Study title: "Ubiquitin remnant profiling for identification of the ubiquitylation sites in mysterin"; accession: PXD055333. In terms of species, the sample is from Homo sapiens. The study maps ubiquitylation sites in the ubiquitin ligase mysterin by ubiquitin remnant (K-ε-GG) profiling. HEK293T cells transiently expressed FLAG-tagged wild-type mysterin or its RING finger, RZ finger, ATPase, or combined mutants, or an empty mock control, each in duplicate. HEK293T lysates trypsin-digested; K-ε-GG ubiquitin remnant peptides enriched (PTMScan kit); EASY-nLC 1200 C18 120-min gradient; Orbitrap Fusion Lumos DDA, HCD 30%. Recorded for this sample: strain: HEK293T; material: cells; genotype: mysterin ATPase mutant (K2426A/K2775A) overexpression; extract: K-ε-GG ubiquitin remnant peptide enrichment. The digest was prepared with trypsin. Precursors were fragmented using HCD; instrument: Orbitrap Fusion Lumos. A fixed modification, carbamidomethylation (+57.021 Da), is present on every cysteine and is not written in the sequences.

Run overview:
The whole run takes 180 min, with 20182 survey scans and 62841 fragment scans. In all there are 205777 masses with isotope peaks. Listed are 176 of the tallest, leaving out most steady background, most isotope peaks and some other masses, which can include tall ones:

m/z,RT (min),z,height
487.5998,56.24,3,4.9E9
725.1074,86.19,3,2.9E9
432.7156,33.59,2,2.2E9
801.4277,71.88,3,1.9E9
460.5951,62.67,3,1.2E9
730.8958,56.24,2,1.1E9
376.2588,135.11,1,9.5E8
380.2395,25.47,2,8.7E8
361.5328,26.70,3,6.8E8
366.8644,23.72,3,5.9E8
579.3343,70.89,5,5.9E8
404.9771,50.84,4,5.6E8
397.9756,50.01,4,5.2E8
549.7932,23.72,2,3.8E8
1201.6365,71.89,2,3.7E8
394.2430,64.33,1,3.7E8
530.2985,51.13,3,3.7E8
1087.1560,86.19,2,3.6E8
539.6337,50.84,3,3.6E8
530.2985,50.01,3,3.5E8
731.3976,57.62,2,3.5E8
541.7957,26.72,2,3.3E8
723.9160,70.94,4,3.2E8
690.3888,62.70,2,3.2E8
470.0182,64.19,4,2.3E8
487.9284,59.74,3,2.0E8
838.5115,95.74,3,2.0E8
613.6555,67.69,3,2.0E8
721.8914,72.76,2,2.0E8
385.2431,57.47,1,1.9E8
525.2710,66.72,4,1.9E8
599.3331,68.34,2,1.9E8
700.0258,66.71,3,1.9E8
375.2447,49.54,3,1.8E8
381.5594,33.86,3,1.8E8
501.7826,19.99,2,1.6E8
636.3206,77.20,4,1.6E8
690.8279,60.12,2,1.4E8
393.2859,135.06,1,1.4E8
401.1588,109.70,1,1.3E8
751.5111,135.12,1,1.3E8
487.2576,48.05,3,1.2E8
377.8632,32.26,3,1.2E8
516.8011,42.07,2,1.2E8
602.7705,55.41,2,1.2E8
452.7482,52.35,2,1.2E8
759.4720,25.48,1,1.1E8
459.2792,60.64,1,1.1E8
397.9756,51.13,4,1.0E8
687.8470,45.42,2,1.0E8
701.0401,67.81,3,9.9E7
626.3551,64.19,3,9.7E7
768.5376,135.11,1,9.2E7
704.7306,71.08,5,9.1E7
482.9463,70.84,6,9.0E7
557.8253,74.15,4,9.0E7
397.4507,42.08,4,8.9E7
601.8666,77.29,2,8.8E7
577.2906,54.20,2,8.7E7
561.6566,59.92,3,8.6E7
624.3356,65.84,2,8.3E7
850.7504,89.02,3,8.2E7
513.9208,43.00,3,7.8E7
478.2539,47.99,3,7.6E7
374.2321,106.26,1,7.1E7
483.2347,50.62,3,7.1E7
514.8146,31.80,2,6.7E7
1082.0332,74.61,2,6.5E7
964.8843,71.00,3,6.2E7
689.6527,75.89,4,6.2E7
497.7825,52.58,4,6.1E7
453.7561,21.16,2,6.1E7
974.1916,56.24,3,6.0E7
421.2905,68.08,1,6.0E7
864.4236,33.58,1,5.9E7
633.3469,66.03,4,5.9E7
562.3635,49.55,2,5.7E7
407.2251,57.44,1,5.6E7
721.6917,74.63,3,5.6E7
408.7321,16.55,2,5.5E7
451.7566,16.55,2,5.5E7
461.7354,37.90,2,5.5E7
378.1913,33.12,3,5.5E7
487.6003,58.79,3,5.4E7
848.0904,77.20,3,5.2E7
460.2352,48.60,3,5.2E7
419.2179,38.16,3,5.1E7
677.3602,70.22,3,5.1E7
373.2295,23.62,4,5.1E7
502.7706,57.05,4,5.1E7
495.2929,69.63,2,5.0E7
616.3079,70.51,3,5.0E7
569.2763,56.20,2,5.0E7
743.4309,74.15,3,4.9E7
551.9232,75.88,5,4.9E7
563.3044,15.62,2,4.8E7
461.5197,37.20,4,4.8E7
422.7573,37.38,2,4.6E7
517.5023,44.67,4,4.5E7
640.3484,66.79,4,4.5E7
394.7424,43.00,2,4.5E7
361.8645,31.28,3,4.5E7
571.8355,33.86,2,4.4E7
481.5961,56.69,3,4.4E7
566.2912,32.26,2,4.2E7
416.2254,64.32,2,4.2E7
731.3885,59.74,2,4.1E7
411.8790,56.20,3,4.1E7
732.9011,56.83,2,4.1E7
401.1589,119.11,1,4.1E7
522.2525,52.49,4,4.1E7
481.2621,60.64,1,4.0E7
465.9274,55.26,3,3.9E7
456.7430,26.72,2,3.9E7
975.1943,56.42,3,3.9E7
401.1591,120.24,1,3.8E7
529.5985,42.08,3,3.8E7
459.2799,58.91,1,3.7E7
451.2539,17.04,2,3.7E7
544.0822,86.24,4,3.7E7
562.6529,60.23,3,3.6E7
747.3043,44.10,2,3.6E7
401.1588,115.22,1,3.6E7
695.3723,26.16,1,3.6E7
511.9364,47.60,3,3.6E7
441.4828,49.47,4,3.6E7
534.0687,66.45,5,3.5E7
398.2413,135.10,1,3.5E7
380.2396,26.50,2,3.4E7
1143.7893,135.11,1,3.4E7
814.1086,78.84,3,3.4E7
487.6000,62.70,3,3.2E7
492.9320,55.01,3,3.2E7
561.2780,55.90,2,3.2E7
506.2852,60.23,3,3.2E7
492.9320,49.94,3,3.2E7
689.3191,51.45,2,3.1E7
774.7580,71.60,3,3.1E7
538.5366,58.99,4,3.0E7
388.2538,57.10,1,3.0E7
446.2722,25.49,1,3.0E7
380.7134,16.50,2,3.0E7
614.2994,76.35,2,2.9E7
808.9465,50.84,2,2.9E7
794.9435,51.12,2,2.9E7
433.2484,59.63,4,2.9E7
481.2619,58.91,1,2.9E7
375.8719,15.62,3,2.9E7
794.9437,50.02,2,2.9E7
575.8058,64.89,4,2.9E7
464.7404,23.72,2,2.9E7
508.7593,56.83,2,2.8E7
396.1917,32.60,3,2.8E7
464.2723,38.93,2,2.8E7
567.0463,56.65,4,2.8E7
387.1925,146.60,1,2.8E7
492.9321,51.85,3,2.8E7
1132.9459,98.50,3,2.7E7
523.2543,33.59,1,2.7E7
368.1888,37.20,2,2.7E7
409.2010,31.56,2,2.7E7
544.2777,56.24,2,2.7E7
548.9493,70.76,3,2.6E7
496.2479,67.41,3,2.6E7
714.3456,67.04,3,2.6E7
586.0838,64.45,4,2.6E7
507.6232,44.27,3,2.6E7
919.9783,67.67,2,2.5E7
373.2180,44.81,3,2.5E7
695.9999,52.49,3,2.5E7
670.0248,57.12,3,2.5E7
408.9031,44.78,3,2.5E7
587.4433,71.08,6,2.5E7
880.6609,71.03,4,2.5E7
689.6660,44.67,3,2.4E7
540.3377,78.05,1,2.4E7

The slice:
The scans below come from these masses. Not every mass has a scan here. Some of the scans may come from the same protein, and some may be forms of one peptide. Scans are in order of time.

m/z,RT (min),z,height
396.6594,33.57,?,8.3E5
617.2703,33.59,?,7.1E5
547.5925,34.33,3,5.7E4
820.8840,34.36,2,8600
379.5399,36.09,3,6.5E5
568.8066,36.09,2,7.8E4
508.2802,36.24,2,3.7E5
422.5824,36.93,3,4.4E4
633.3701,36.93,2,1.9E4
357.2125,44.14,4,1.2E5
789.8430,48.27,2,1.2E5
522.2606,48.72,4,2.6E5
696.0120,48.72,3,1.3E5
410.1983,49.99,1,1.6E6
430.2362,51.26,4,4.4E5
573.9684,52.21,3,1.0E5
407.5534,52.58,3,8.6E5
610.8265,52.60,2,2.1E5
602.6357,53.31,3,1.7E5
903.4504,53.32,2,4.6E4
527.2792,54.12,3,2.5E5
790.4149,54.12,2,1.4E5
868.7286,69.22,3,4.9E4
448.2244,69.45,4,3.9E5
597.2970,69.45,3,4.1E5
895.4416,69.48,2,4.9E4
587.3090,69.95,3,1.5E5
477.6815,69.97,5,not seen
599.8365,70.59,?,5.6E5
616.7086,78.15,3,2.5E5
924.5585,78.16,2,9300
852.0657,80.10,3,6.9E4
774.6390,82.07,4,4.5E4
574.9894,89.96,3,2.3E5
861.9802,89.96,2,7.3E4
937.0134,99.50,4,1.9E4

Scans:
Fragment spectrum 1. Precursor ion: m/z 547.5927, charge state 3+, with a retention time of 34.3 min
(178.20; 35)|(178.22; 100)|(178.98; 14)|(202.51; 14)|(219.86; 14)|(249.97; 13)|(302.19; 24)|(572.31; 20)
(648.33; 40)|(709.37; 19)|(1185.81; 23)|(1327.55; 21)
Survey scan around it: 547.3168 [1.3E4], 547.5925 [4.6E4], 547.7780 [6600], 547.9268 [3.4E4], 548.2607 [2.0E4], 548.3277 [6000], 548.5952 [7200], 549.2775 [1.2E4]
Candidate: (ac)-SSESK(gg)EQHNVSPR
Confidence: good
Could also be: n/a
Peak assignments: y5+ at 572.31, y6+ at 709.37, y10++ at 648.33

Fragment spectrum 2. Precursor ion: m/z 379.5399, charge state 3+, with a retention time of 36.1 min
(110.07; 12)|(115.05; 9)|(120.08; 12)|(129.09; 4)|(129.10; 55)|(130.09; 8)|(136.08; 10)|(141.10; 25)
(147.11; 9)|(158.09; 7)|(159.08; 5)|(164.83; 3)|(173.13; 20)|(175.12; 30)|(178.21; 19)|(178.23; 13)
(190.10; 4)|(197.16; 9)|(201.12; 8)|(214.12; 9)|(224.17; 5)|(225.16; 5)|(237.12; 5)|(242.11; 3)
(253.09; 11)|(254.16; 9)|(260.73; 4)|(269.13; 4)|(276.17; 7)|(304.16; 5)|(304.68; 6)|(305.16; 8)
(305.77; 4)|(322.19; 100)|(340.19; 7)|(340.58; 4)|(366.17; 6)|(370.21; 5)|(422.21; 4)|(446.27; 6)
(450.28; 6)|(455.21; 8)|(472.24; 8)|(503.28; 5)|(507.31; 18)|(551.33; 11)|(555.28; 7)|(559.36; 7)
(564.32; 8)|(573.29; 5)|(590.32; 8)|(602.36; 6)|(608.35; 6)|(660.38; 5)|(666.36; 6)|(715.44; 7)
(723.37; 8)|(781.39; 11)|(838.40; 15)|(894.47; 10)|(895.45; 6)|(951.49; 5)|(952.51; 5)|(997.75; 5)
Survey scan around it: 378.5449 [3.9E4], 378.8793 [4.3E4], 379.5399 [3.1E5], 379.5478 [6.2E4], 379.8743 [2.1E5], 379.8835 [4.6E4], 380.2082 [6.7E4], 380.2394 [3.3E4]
Candidate: KLDDTK(gg)FR
Confidence: good
Could also be: n/a
Peak assignments: y1+ at 175.12, y2+ at 322.19, y3+ at 564.32, b4+ at 472.24, b5+ at 573.29, y1-NH3+ at 158.09, y2-NH3+ at 305.16, b2-H2O+ at 224.17, b2-NH3+ at 225.16, b3-NH3+ at 340.19, b4-NH3+ at 455.21, b5-H2O+ at 555.28, immonium F at 120.08

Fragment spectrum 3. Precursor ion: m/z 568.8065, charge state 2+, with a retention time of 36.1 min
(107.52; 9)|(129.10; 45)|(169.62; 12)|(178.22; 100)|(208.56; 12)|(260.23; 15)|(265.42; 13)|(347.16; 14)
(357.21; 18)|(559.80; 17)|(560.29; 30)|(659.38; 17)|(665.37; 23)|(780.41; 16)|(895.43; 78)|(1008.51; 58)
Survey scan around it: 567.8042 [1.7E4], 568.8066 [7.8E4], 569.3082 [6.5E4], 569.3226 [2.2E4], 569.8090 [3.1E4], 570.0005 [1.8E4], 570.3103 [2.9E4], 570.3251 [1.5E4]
Candidate: KLDDTK(gg)FR
Confidence: firm
Could also be: n/a
Peak assignments: y4+ at 665.37, y6+ at 895.43, y7+ at 1008.51, b3+ at 357.21, prec-H2O++ at 559.80, prec-NH3++ at 560.29

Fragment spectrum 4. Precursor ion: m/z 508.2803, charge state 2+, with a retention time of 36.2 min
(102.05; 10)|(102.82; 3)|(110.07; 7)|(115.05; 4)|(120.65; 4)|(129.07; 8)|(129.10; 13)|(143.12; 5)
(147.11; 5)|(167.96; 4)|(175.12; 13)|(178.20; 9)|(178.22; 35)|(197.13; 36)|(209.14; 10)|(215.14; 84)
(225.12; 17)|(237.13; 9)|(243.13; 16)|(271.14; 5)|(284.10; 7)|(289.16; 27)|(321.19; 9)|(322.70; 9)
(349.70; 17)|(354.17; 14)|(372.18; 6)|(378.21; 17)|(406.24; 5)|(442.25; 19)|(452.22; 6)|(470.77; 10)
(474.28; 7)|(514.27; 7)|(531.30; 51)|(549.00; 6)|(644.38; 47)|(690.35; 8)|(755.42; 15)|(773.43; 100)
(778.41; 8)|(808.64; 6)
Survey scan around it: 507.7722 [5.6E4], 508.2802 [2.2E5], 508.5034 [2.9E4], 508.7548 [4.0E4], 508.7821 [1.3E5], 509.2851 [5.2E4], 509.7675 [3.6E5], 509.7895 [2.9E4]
Candidate: EIELK(gg)NR
Confidence: firm
Could also be: n/a
Peak assignments: y1+ at 175.12, y2+ at 289.16, y3+ at 531.30, y4+ at 644.38, y4++ at 322.70, y5+ at 773.43, b2+ at 243.13, b3+ at 372.18, y3-NH3+ at 514.27, y5-H2O+ at 755.42, y5-H2O++ at 378.21, b2-H2O+ at 225.12, b3-H2O+ at 354.17, a1+ at 102.05, a2+ at 215.14

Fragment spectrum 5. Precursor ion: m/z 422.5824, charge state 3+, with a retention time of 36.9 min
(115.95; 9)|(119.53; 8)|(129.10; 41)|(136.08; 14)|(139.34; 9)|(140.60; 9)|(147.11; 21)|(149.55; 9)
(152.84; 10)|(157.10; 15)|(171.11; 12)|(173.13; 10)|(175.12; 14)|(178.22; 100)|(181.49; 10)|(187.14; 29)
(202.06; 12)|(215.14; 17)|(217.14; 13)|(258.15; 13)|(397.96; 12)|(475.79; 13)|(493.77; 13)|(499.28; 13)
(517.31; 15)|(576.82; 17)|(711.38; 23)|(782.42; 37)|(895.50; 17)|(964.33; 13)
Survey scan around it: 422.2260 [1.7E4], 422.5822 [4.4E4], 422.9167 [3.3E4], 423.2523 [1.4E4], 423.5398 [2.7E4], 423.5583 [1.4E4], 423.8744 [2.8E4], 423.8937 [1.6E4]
Candidate: IGVTLAGHQK(gg)K
Confidence: firm
Could also be: n/a
Peak assignments: y1+ at 147.11, y3+ at 517.31, y5+ at 711.38, y6+ at 782.42, y7+ at 895.50, y10++ at 576.82, b2+ at 171.11, y1-H2O+ at 129.10, internal-GVT at 258.15

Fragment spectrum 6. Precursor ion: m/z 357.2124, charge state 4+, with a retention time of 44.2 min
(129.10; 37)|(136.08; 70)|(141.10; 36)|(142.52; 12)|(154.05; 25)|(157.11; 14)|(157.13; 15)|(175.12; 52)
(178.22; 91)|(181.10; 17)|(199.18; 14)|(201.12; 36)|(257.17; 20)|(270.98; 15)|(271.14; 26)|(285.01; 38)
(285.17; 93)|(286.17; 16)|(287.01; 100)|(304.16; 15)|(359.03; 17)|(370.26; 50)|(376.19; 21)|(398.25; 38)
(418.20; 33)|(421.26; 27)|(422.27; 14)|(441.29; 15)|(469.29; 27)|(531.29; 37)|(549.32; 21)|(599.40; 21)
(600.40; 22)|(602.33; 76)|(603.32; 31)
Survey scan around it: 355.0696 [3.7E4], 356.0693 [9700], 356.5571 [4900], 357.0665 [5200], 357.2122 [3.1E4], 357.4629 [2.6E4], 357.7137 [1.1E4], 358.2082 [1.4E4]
Candidate: RQLALK(gg)ALNER
Confidence: firm
Could also be: n/a
Peak assignments: y1+ at 175.12, y2+ at 304.16, y3+ at 418.20, y4+ at 531.29, y5+ at 602.33, b2+ at 285.17, b3+ at 398.25, b4+ at 469.29, y1-H2O+ at 157.11, a2+ at 257.17, a3+ at 370.26, a4+ at 441.29

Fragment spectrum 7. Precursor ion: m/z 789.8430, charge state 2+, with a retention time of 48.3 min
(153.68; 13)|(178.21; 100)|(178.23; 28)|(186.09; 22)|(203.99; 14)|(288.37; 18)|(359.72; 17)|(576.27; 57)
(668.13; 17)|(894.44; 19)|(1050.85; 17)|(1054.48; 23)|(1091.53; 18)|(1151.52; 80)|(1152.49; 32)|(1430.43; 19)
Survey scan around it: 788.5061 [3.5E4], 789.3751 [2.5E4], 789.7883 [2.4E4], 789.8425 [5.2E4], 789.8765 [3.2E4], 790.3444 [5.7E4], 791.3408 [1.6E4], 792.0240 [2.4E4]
Candidate: (pyro)-QMGQPCDAYQK(gg)R
Confidence: good
Could also be: n/a
Peak assignments: y6+ at 894.44, y7+ at 1054.48, y8+ at 1151.52, y8++ at 576.27

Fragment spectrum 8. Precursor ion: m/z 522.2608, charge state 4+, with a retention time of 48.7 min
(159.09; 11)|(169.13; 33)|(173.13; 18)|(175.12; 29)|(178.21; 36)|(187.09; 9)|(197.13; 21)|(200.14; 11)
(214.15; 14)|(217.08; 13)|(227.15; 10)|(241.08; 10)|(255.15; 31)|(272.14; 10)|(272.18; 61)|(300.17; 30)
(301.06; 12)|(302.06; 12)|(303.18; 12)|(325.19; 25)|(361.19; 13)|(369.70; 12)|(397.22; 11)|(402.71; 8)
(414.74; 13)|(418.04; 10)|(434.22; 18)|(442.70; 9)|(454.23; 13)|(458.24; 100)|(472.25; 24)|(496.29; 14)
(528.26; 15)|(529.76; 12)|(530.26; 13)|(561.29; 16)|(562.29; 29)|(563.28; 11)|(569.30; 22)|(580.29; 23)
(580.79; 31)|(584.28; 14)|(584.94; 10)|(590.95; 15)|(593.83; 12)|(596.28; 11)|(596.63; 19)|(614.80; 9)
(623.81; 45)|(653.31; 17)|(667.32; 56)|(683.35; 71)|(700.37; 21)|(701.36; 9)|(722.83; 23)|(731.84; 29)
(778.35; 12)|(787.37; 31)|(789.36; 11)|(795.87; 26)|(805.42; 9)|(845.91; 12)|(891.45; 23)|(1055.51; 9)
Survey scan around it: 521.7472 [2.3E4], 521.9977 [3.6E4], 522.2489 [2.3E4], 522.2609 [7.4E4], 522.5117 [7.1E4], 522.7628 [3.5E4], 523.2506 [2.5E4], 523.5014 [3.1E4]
Candidate: WLPVQESSTDDKK(gg)PGER
Confidence: good
Could also be: WLPVQESSTDDK(gg)KPGER - speculative
Peak assignments (top candidate): y1+ at 175.12, y3+ at 361.19, y4+ at 458.24, y5+ at 700.37, y6++ at 414.74, y7++ at 472.25, y8++ at 529.76, y9++ at 580.29, y10++ at 623.81, y11++ at 667.32, y12++ at 731.84, y13++ at 795.87, b2+ at 300.17, b3+ at 397.22, b4+ at 496.29, y5-NH3+ at 683.35, y10-H2O++ at 614.80, y12-H2O++ at 722.83, a2+ at 272.18, internal-PV-CO at 169.13, internal-PV at 197.13, internal-ES at 217.08, internal-PVQ at 325.19, internal-PVQE at 454.23, immonium W at 159.09, y8++ isotope at 530.26, y9++ isotope at 580.79

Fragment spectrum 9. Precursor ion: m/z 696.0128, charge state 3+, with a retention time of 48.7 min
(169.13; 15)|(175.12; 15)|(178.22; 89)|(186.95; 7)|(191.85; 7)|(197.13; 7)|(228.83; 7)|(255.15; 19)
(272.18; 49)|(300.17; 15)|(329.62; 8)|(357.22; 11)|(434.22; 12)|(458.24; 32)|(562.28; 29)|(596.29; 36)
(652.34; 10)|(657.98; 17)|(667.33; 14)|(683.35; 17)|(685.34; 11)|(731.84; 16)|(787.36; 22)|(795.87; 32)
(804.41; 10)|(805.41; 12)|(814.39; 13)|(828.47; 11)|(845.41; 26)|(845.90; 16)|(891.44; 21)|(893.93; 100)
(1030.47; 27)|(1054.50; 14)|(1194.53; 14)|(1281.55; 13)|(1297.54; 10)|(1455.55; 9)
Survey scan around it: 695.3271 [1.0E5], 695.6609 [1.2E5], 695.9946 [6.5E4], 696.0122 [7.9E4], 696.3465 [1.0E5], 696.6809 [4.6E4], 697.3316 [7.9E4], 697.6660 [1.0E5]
The same neutral mass as scan 8, at another charge and at about the same time. Recurring here: that scan's b2+, y1+, y4+, y11++, y12++ and y13++.
Candidate: WLPVQESSTDDKK(gg)PGER
Confidence: fair
Could also be: WLPVQESSTDDK(gg)KPGER - speculative
Peak assignments (top candidate): y1+ at 175.12, y4+ at 458.24, y6+ at 828.47, y11++ at 667.33, y12++ at 731.84, y13++ at 795.87, y14++ at 845.41, y15++ at 893.93, y15+++ at 596.29, b2+ at 300.17, y5-NH3+ at 683.35, y13-NH3++ at 787.36, a2+ at 272.18

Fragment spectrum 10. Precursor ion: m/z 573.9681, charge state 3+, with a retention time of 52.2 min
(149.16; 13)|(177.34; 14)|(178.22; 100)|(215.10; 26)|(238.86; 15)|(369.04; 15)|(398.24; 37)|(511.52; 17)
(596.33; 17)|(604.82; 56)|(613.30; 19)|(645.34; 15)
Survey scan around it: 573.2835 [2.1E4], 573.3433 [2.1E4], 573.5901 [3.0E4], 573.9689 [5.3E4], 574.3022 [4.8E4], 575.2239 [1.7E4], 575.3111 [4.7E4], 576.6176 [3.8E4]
Candidate: VDSPLPSDK(gg)APTPPGK
Confidence: good
Could also be: n/a
Peak assignments: y4+ at 398.24, y6+ at 596.33, y11++ at 604.82, b2+ at 215.10, internal-PSDK(gg)A at 613.30

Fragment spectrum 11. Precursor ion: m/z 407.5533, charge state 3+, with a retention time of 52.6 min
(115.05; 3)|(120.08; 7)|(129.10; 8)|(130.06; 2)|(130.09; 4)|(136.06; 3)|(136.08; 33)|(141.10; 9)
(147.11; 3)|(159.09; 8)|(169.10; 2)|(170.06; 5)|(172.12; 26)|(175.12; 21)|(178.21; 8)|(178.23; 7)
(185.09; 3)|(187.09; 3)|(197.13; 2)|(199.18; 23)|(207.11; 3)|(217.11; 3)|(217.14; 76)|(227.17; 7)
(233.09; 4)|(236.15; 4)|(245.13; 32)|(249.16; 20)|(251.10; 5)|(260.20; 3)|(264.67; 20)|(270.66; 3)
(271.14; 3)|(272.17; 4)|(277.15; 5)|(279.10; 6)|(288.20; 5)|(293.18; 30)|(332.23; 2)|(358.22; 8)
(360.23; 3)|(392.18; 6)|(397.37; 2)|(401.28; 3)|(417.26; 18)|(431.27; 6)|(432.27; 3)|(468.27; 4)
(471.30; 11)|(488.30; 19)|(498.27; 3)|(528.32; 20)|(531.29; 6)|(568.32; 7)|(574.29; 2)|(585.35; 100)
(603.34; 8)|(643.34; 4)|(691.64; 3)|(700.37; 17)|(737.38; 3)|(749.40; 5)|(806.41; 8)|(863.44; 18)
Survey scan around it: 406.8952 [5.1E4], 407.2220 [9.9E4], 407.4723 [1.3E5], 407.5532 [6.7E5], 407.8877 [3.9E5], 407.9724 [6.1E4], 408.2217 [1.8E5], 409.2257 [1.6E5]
Candidate: MLIYDPAK(gg)R
Confidence: firm
Could also be: n/a
Peak assignments: y1+ at 175.12, y2+ at 417.26, y3+ at 488.30, y4+ at 585.35, y4++ at 293.18, y5+ at 700.37, y6+ at 863.44, b2+ at 245.13, b3+ at 358.22, y4-NH3+ at 568.32, a2+ at 217.14, internal-PA-CO at 141.10, internal-PA at 169.10, internal-LI-CO at 199.18, internal-LI at 227.17, internal-IY-CO at 249.16, internal-YD-CO at 251.10, internal-IY at 277.15, internal-YD at 279.10, internal-IYD at 392.18, immonium Y at 136.08

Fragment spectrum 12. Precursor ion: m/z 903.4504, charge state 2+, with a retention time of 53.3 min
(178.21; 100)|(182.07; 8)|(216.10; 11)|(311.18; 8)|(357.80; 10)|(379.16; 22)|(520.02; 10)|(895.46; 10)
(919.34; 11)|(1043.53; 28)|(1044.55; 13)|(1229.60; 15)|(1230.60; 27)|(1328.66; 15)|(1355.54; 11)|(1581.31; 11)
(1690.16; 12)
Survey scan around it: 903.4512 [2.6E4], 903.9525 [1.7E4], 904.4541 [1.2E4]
Candidate: TNYVVWGTGK(gg)EGQPR
Confidence: good
Could also be: n/a
Peak assignments: y9+ at 1043.53, y10+ at 1229.60, y11+ at 1328.66, b2+ at 216.10, b3+ at 379.16

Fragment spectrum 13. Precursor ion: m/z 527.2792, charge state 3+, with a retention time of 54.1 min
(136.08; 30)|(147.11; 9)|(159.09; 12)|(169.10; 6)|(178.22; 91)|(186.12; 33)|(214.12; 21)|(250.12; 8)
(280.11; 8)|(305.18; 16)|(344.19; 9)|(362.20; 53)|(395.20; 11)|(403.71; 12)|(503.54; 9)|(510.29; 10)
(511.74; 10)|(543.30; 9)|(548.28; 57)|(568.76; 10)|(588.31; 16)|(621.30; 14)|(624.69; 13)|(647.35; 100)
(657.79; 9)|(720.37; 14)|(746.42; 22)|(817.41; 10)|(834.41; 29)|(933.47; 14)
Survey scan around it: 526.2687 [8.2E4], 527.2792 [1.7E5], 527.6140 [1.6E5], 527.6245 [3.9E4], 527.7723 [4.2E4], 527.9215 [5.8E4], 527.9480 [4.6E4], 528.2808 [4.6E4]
Candidate: NVK(gg)TNYVVWGTGK
Confidence: firm
Could also be: n/a
Peak assignments: y1+ at 147.11, y3+ at 305.18, y4+ at 362.20, y5+ at 548.28, y6+ at 647.35, y7+ at 746.42, b2+ at 214.12, b6+ at 834.41, b7+ at 933.47, y4-H2O+ at 344.19, a2+ at 186.12, internal-K(gg)TNY at 621.30, immonium Y at 136.08, immonium W at 159.09

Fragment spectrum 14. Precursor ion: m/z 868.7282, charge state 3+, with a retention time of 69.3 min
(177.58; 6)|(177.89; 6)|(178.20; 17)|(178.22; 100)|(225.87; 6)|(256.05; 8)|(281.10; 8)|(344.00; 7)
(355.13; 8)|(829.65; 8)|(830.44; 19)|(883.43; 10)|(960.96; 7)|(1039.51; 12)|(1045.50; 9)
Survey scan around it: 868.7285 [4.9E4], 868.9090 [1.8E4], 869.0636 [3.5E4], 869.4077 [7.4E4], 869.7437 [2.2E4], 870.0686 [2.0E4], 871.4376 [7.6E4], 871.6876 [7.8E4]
Candidate: EAGDVCYADVQK(gg)DGVGM(ox)VEYLR
Confidence: tentative
Could also be: n/a
Peak assignments: y7+ at 883.43, y9+ at 1039.51, b4-H2O+ at 355.13

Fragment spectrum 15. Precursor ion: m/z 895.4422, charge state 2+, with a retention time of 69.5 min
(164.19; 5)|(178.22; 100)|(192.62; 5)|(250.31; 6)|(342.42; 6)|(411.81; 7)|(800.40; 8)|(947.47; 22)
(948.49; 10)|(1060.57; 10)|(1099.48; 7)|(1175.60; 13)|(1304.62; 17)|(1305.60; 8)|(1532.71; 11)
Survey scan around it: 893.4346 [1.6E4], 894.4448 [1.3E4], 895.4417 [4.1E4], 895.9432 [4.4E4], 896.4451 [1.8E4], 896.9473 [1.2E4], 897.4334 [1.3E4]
Candidate: EKDLEDLFYK(gg)YGR
Confidence: firm
Could also be: n/a
Peak assignments: y5+ at 800.40, y6+ at 947.47, y7+ at 1060.57, y8+ at 1175.60, y9+ at 1304.62, y11+ at 1532.71

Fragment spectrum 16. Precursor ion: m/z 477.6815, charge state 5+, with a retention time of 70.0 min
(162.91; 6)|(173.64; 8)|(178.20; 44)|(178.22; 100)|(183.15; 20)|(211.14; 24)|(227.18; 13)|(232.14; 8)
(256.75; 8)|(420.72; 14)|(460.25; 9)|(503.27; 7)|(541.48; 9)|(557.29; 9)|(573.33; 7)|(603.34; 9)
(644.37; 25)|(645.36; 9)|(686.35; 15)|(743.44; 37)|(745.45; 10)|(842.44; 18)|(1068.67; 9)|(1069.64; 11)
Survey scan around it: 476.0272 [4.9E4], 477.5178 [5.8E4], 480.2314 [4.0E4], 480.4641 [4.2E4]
Candidate: no peptide assigned

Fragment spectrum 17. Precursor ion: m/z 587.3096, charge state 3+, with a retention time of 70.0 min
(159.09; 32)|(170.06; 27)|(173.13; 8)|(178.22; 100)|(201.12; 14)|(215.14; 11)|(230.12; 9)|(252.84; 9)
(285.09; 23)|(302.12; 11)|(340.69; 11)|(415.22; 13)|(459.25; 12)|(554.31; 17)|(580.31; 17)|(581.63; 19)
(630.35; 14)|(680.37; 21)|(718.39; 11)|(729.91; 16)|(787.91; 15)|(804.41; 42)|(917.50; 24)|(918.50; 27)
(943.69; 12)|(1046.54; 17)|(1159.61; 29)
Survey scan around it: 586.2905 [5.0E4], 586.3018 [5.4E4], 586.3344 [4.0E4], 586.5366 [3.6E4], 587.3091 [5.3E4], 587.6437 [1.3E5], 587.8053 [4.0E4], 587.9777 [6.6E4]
Candidate: WDVTVLELSYHK(gg)R
Confidence: firm
Could also be: n/a
Peak assignments: y3+ at 554.31, y5+ at 804.41, y6+ at 917.50, y6++ at 459.25, y7+ at 1046.54, y8+ at 1159.61, y8++ at 580.31, y10++ at 680.37, y11++ at 729.91, b2+ at 302.12, prec-NH3+++ at 581.63, internal-VT-CO at 173.13, internal-VT at 201.12, internal-DVTV at 415.22, immonium W at 159.09, y6+ isotope at 918.50

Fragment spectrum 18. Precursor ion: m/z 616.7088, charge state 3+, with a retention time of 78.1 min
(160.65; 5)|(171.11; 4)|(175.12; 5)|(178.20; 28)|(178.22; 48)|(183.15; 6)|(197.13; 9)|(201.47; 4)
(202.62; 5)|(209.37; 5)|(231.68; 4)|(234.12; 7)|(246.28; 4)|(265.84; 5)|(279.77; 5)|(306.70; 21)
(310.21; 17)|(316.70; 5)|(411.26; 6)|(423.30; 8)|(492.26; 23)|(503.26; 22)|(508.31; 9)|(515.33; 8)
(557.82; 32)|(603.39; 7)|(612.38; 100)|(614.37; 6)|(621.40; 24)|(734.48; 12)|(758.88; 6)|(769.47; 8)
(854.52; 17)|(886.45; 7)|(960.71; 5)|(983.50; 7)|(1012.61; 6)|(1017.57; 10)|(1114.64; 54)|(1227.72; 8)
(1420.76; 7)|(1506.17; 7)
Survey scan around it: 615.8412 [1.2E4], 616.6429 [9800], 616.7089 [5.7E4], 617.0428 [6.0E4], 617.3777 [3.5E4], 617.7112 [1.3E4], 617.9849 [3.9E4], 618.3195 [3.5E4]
Candidate: LPTPVLLPYK(gg)PQVIR
Confidence: firm
Could also be: n/a
Peak assignments: y1+ at 175.12, y4+ at 515.33, y5+ at 612.38, y5++ at 306.70, y6+ at 854.52, y8+ at 1114.64, y8++ at 557.82, y9+ at 1227.72, y9++ at 614.37, b5+ at 508.31, b6+ at 621.40, b7+ at 734.48, b6-H2O+ at 603.39, a2+ at 183.15, internal-PV at 197.13, internal-PVL at 310.21, internal-TPVL at 411.26, internal-PVLL at 423.30, internal-PYK(gg) at 503.26

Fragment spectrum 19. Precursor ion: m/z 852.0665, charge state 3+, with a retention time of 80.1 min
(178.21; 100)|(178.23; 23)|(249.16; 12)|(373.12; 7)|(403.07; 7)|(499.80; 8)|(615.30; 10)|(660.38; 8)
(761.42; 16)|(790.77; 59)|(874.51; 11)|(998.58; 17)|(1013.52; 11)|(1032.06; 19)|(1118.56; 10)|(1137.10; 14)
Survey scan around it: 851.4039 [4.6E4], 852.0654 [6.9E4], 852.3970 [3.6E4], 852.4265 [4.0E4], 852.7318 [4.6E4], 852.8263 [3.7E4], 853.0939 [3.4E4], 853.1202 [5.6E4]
Candidate: YLDGMDSDFTSM(ox)TSLLTGSVK(gg)R
Confidence: tentative
Could also be: YLDGM(ox)DSDFTSMTSLLTGSVK(gg)R - speculative
Peak assignments (top candidate): y5+ at 660.38, y6+ at 761.42, y7+ at 874.51, a2+ at 249.16

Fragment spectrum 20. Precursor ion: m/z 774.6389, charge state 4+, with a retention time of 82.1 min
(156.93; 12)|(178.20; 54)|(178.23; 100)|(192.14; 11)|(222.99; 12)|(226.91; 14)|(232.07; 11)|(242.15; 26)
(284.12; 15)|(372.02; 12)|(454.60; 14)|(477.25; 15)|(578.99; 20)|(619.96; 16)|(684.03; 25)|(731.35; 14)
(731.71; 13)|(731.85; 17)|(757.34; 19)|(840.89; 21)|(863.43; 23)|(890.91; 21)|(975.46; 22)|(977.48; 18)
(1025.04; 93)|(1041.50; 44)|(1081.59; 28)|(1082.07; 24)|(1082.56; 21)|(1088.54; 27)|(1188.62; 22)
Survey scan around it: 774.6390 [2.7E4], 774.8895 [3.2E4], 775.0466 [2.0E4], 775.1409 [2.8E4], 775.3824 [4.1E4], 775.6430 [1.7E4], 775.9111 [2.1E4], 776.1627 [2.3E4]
Candidate: ACDSVTSNVLPLLLEQFHK(gg)HSQSSQR
Confidence: tentative
Could also be: n/a
Peak assignments: y4+ at 477.25, y13++ at 863.43, y16++ at 1025.04, y17++ at 1081.59, b2+ at 232.07

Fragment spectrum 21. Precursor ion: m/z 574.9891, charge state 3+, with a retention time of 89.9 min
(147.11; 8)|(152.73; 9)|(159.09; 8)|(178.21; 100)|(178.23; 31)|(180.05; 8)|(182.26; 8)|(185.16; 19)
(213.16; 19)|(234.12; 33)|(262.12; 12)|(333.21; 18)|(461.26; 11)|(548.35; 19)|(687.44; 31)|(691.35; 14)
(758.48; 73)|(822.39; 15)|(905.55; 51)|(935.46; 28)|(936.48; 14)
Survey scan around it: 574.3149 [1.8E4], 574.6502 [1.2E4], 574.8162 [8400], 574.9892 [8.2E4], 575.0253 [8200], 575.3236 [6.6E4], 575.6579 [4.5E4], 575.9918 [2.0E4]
Candidate: NFSK(gg)NIFAILQSVK
Confidence: firm
Could also be: n/a
Peak assignments: y1+ at 147.11, y3+ at 333.21, y4+ at 461.26, y6+ at 687.44, y7+ at 758.48, y8+ at 905.55, b2+ at 262.12, a2+ at 234.12

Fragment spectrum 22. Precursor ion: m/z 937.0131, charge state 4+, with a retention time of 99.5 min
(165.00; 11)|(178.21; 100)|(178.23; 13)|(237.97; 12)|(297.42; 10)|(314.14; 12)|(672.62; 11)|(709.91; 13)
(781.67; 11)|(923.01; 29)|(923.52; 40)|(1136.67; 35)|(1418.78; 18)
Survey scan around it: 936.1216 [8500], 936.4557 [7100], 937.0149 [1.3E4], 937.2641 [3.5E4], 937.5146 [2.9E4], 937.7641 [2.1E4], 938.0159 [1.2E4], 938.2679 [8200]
Candidate: ELSLTK(gg)EEELLFLQLPDTLPGQPPTQDIKPIK
Confidence: tentative
Could also be: n/a
Peak assignments: y10+ at 1136.67, y13+ at 1418.78, y13++ at 709.91, y17++ at 923.01, internal-PDT at 314.14, y17++ isotope at 923.52

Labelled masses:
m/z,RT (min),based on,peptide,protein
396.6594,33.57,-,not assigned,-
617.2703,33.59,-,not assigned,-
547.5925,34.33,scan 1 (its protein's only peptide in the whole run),(ac)-SSESK(gg)EQHNVSPR,SLC26A2 (rests on one peptide)
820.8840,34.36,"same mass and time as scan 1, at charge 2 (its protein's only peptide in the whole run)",(ac)-SSESK(gg)EQHNVSPR,SLC26A2 (rests on one peptide)
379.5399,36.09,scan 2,KLDDTK(gg)FR,SRSF9
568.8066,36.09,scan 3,KLDDTK(gg)FR,SRSF9
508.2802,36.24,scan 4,EIELK(gg)NR,SRSF9
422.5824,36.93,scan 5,IGVTLAGHQK(gg)K,EPHB4 (or a close relative)
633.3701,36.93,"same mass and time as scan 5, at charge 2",IGVTLAGHQK(gg)K,EPHB4 (or a close relative)
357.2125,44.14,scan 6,RQLALK(gg)ALNER,TMEM115
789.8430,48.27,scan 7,(pyro)-QMGQPCDAYQK(gg)R,DSP
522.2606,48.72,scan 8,WLPVQESSTDDKK(gg)PGER (site uncertain),SPCS1
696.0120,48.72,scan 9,WLPVQESSTDDKK(gg)PGER (site uncertain),SPCS1
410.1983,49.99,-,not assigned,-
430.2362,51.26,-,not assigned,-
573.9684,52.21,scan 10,VDSPLPSDK(gg)APTPPGK,TMEM115
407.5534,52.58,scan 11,MLIYDPAK(gg)R,CDK1
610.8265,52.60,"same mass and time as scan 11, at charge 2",MLIYDPAK(gg)R,CDK1
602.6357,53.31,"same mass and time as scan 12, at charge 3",TNYVVWGTGK(gg)EGQPR,CDC73
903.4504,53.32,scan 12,TNYVVWGTGK(gg)EGQPR,CDC73
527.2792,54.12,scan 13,NVK(gg)TNYVVWGTGK,CDC73
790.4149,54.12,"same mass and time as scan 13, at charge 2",NVK(gg)TNYVVWGTGK,CDC73
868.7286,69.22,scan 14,EAGDVCYADVQK(gg)DGVGM(ox)VEYLR (uncertain),"SRSF9, if the peptide is right"
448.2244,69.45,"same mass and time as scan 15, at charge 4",EKDLEDLFYK(gg)YGR,SRSF9
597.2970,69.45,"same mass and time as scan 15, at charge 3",EKDLEDLFYK(gg)YGR,SRSF9
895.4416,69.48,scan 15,EKDLEDLFYK(gg)YGR,SRSF9
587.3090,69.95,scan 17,WDVTVLELSYHK(gg)R,CDC73
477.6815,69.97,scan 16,not assigned,-
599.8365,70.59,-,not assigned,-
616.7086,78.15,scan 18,LPTPVLLPYK(gg)PQVIR,MMS19
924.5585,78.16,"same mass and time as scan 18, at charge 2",LPTPVLLPYK(gg)PQVIR,MMS19
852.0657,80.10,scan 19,YLDGMDSDFTSM(ox)TSLLTGSVK(gg)R (only a guess),"BET1L, if the peptide is right"
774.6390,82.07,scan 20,ACDSVTSNVLPLLLEQFHK(gg)HSQSSQR (uncertain),"MMS19, if the peptide is right"
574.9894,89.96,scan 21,NFSK(gg)NIFAILQSVK,CDC73
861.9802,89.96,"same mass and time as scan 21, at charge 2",NFSK(gg)NIFAILQSVK,CDC73
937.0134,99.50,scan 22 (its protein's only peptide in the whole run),ELSLTK(gg)EEELLFLQLPDTLPGQPPTQDIKPIK (uncertain),"POLR3D, if the peptide is right (rests on one peptide)"

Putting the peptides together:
- Scans 2, 3, 4 and 15: 3 peptides of Serine/arginine-rich splicing factor 9 (SRSF9, Q13242). These scans cover residues 27-39, 42-48 and 164-171 of its 221 residues. Scan 14 may belong here too.
- Scans 6 and 10: 2 peptides of Transmembrane protein 115 (TMEM115, Q12893). These scans cover residues 284-294 and 318-333 of its 351 residues.
- Scans 12, 13, 17 and 21: 4 peptides of Parafibromin (CDC73, Q6P1J9). These scans cover residues 35-52, 244-257 and 492-504 of its 531 residues.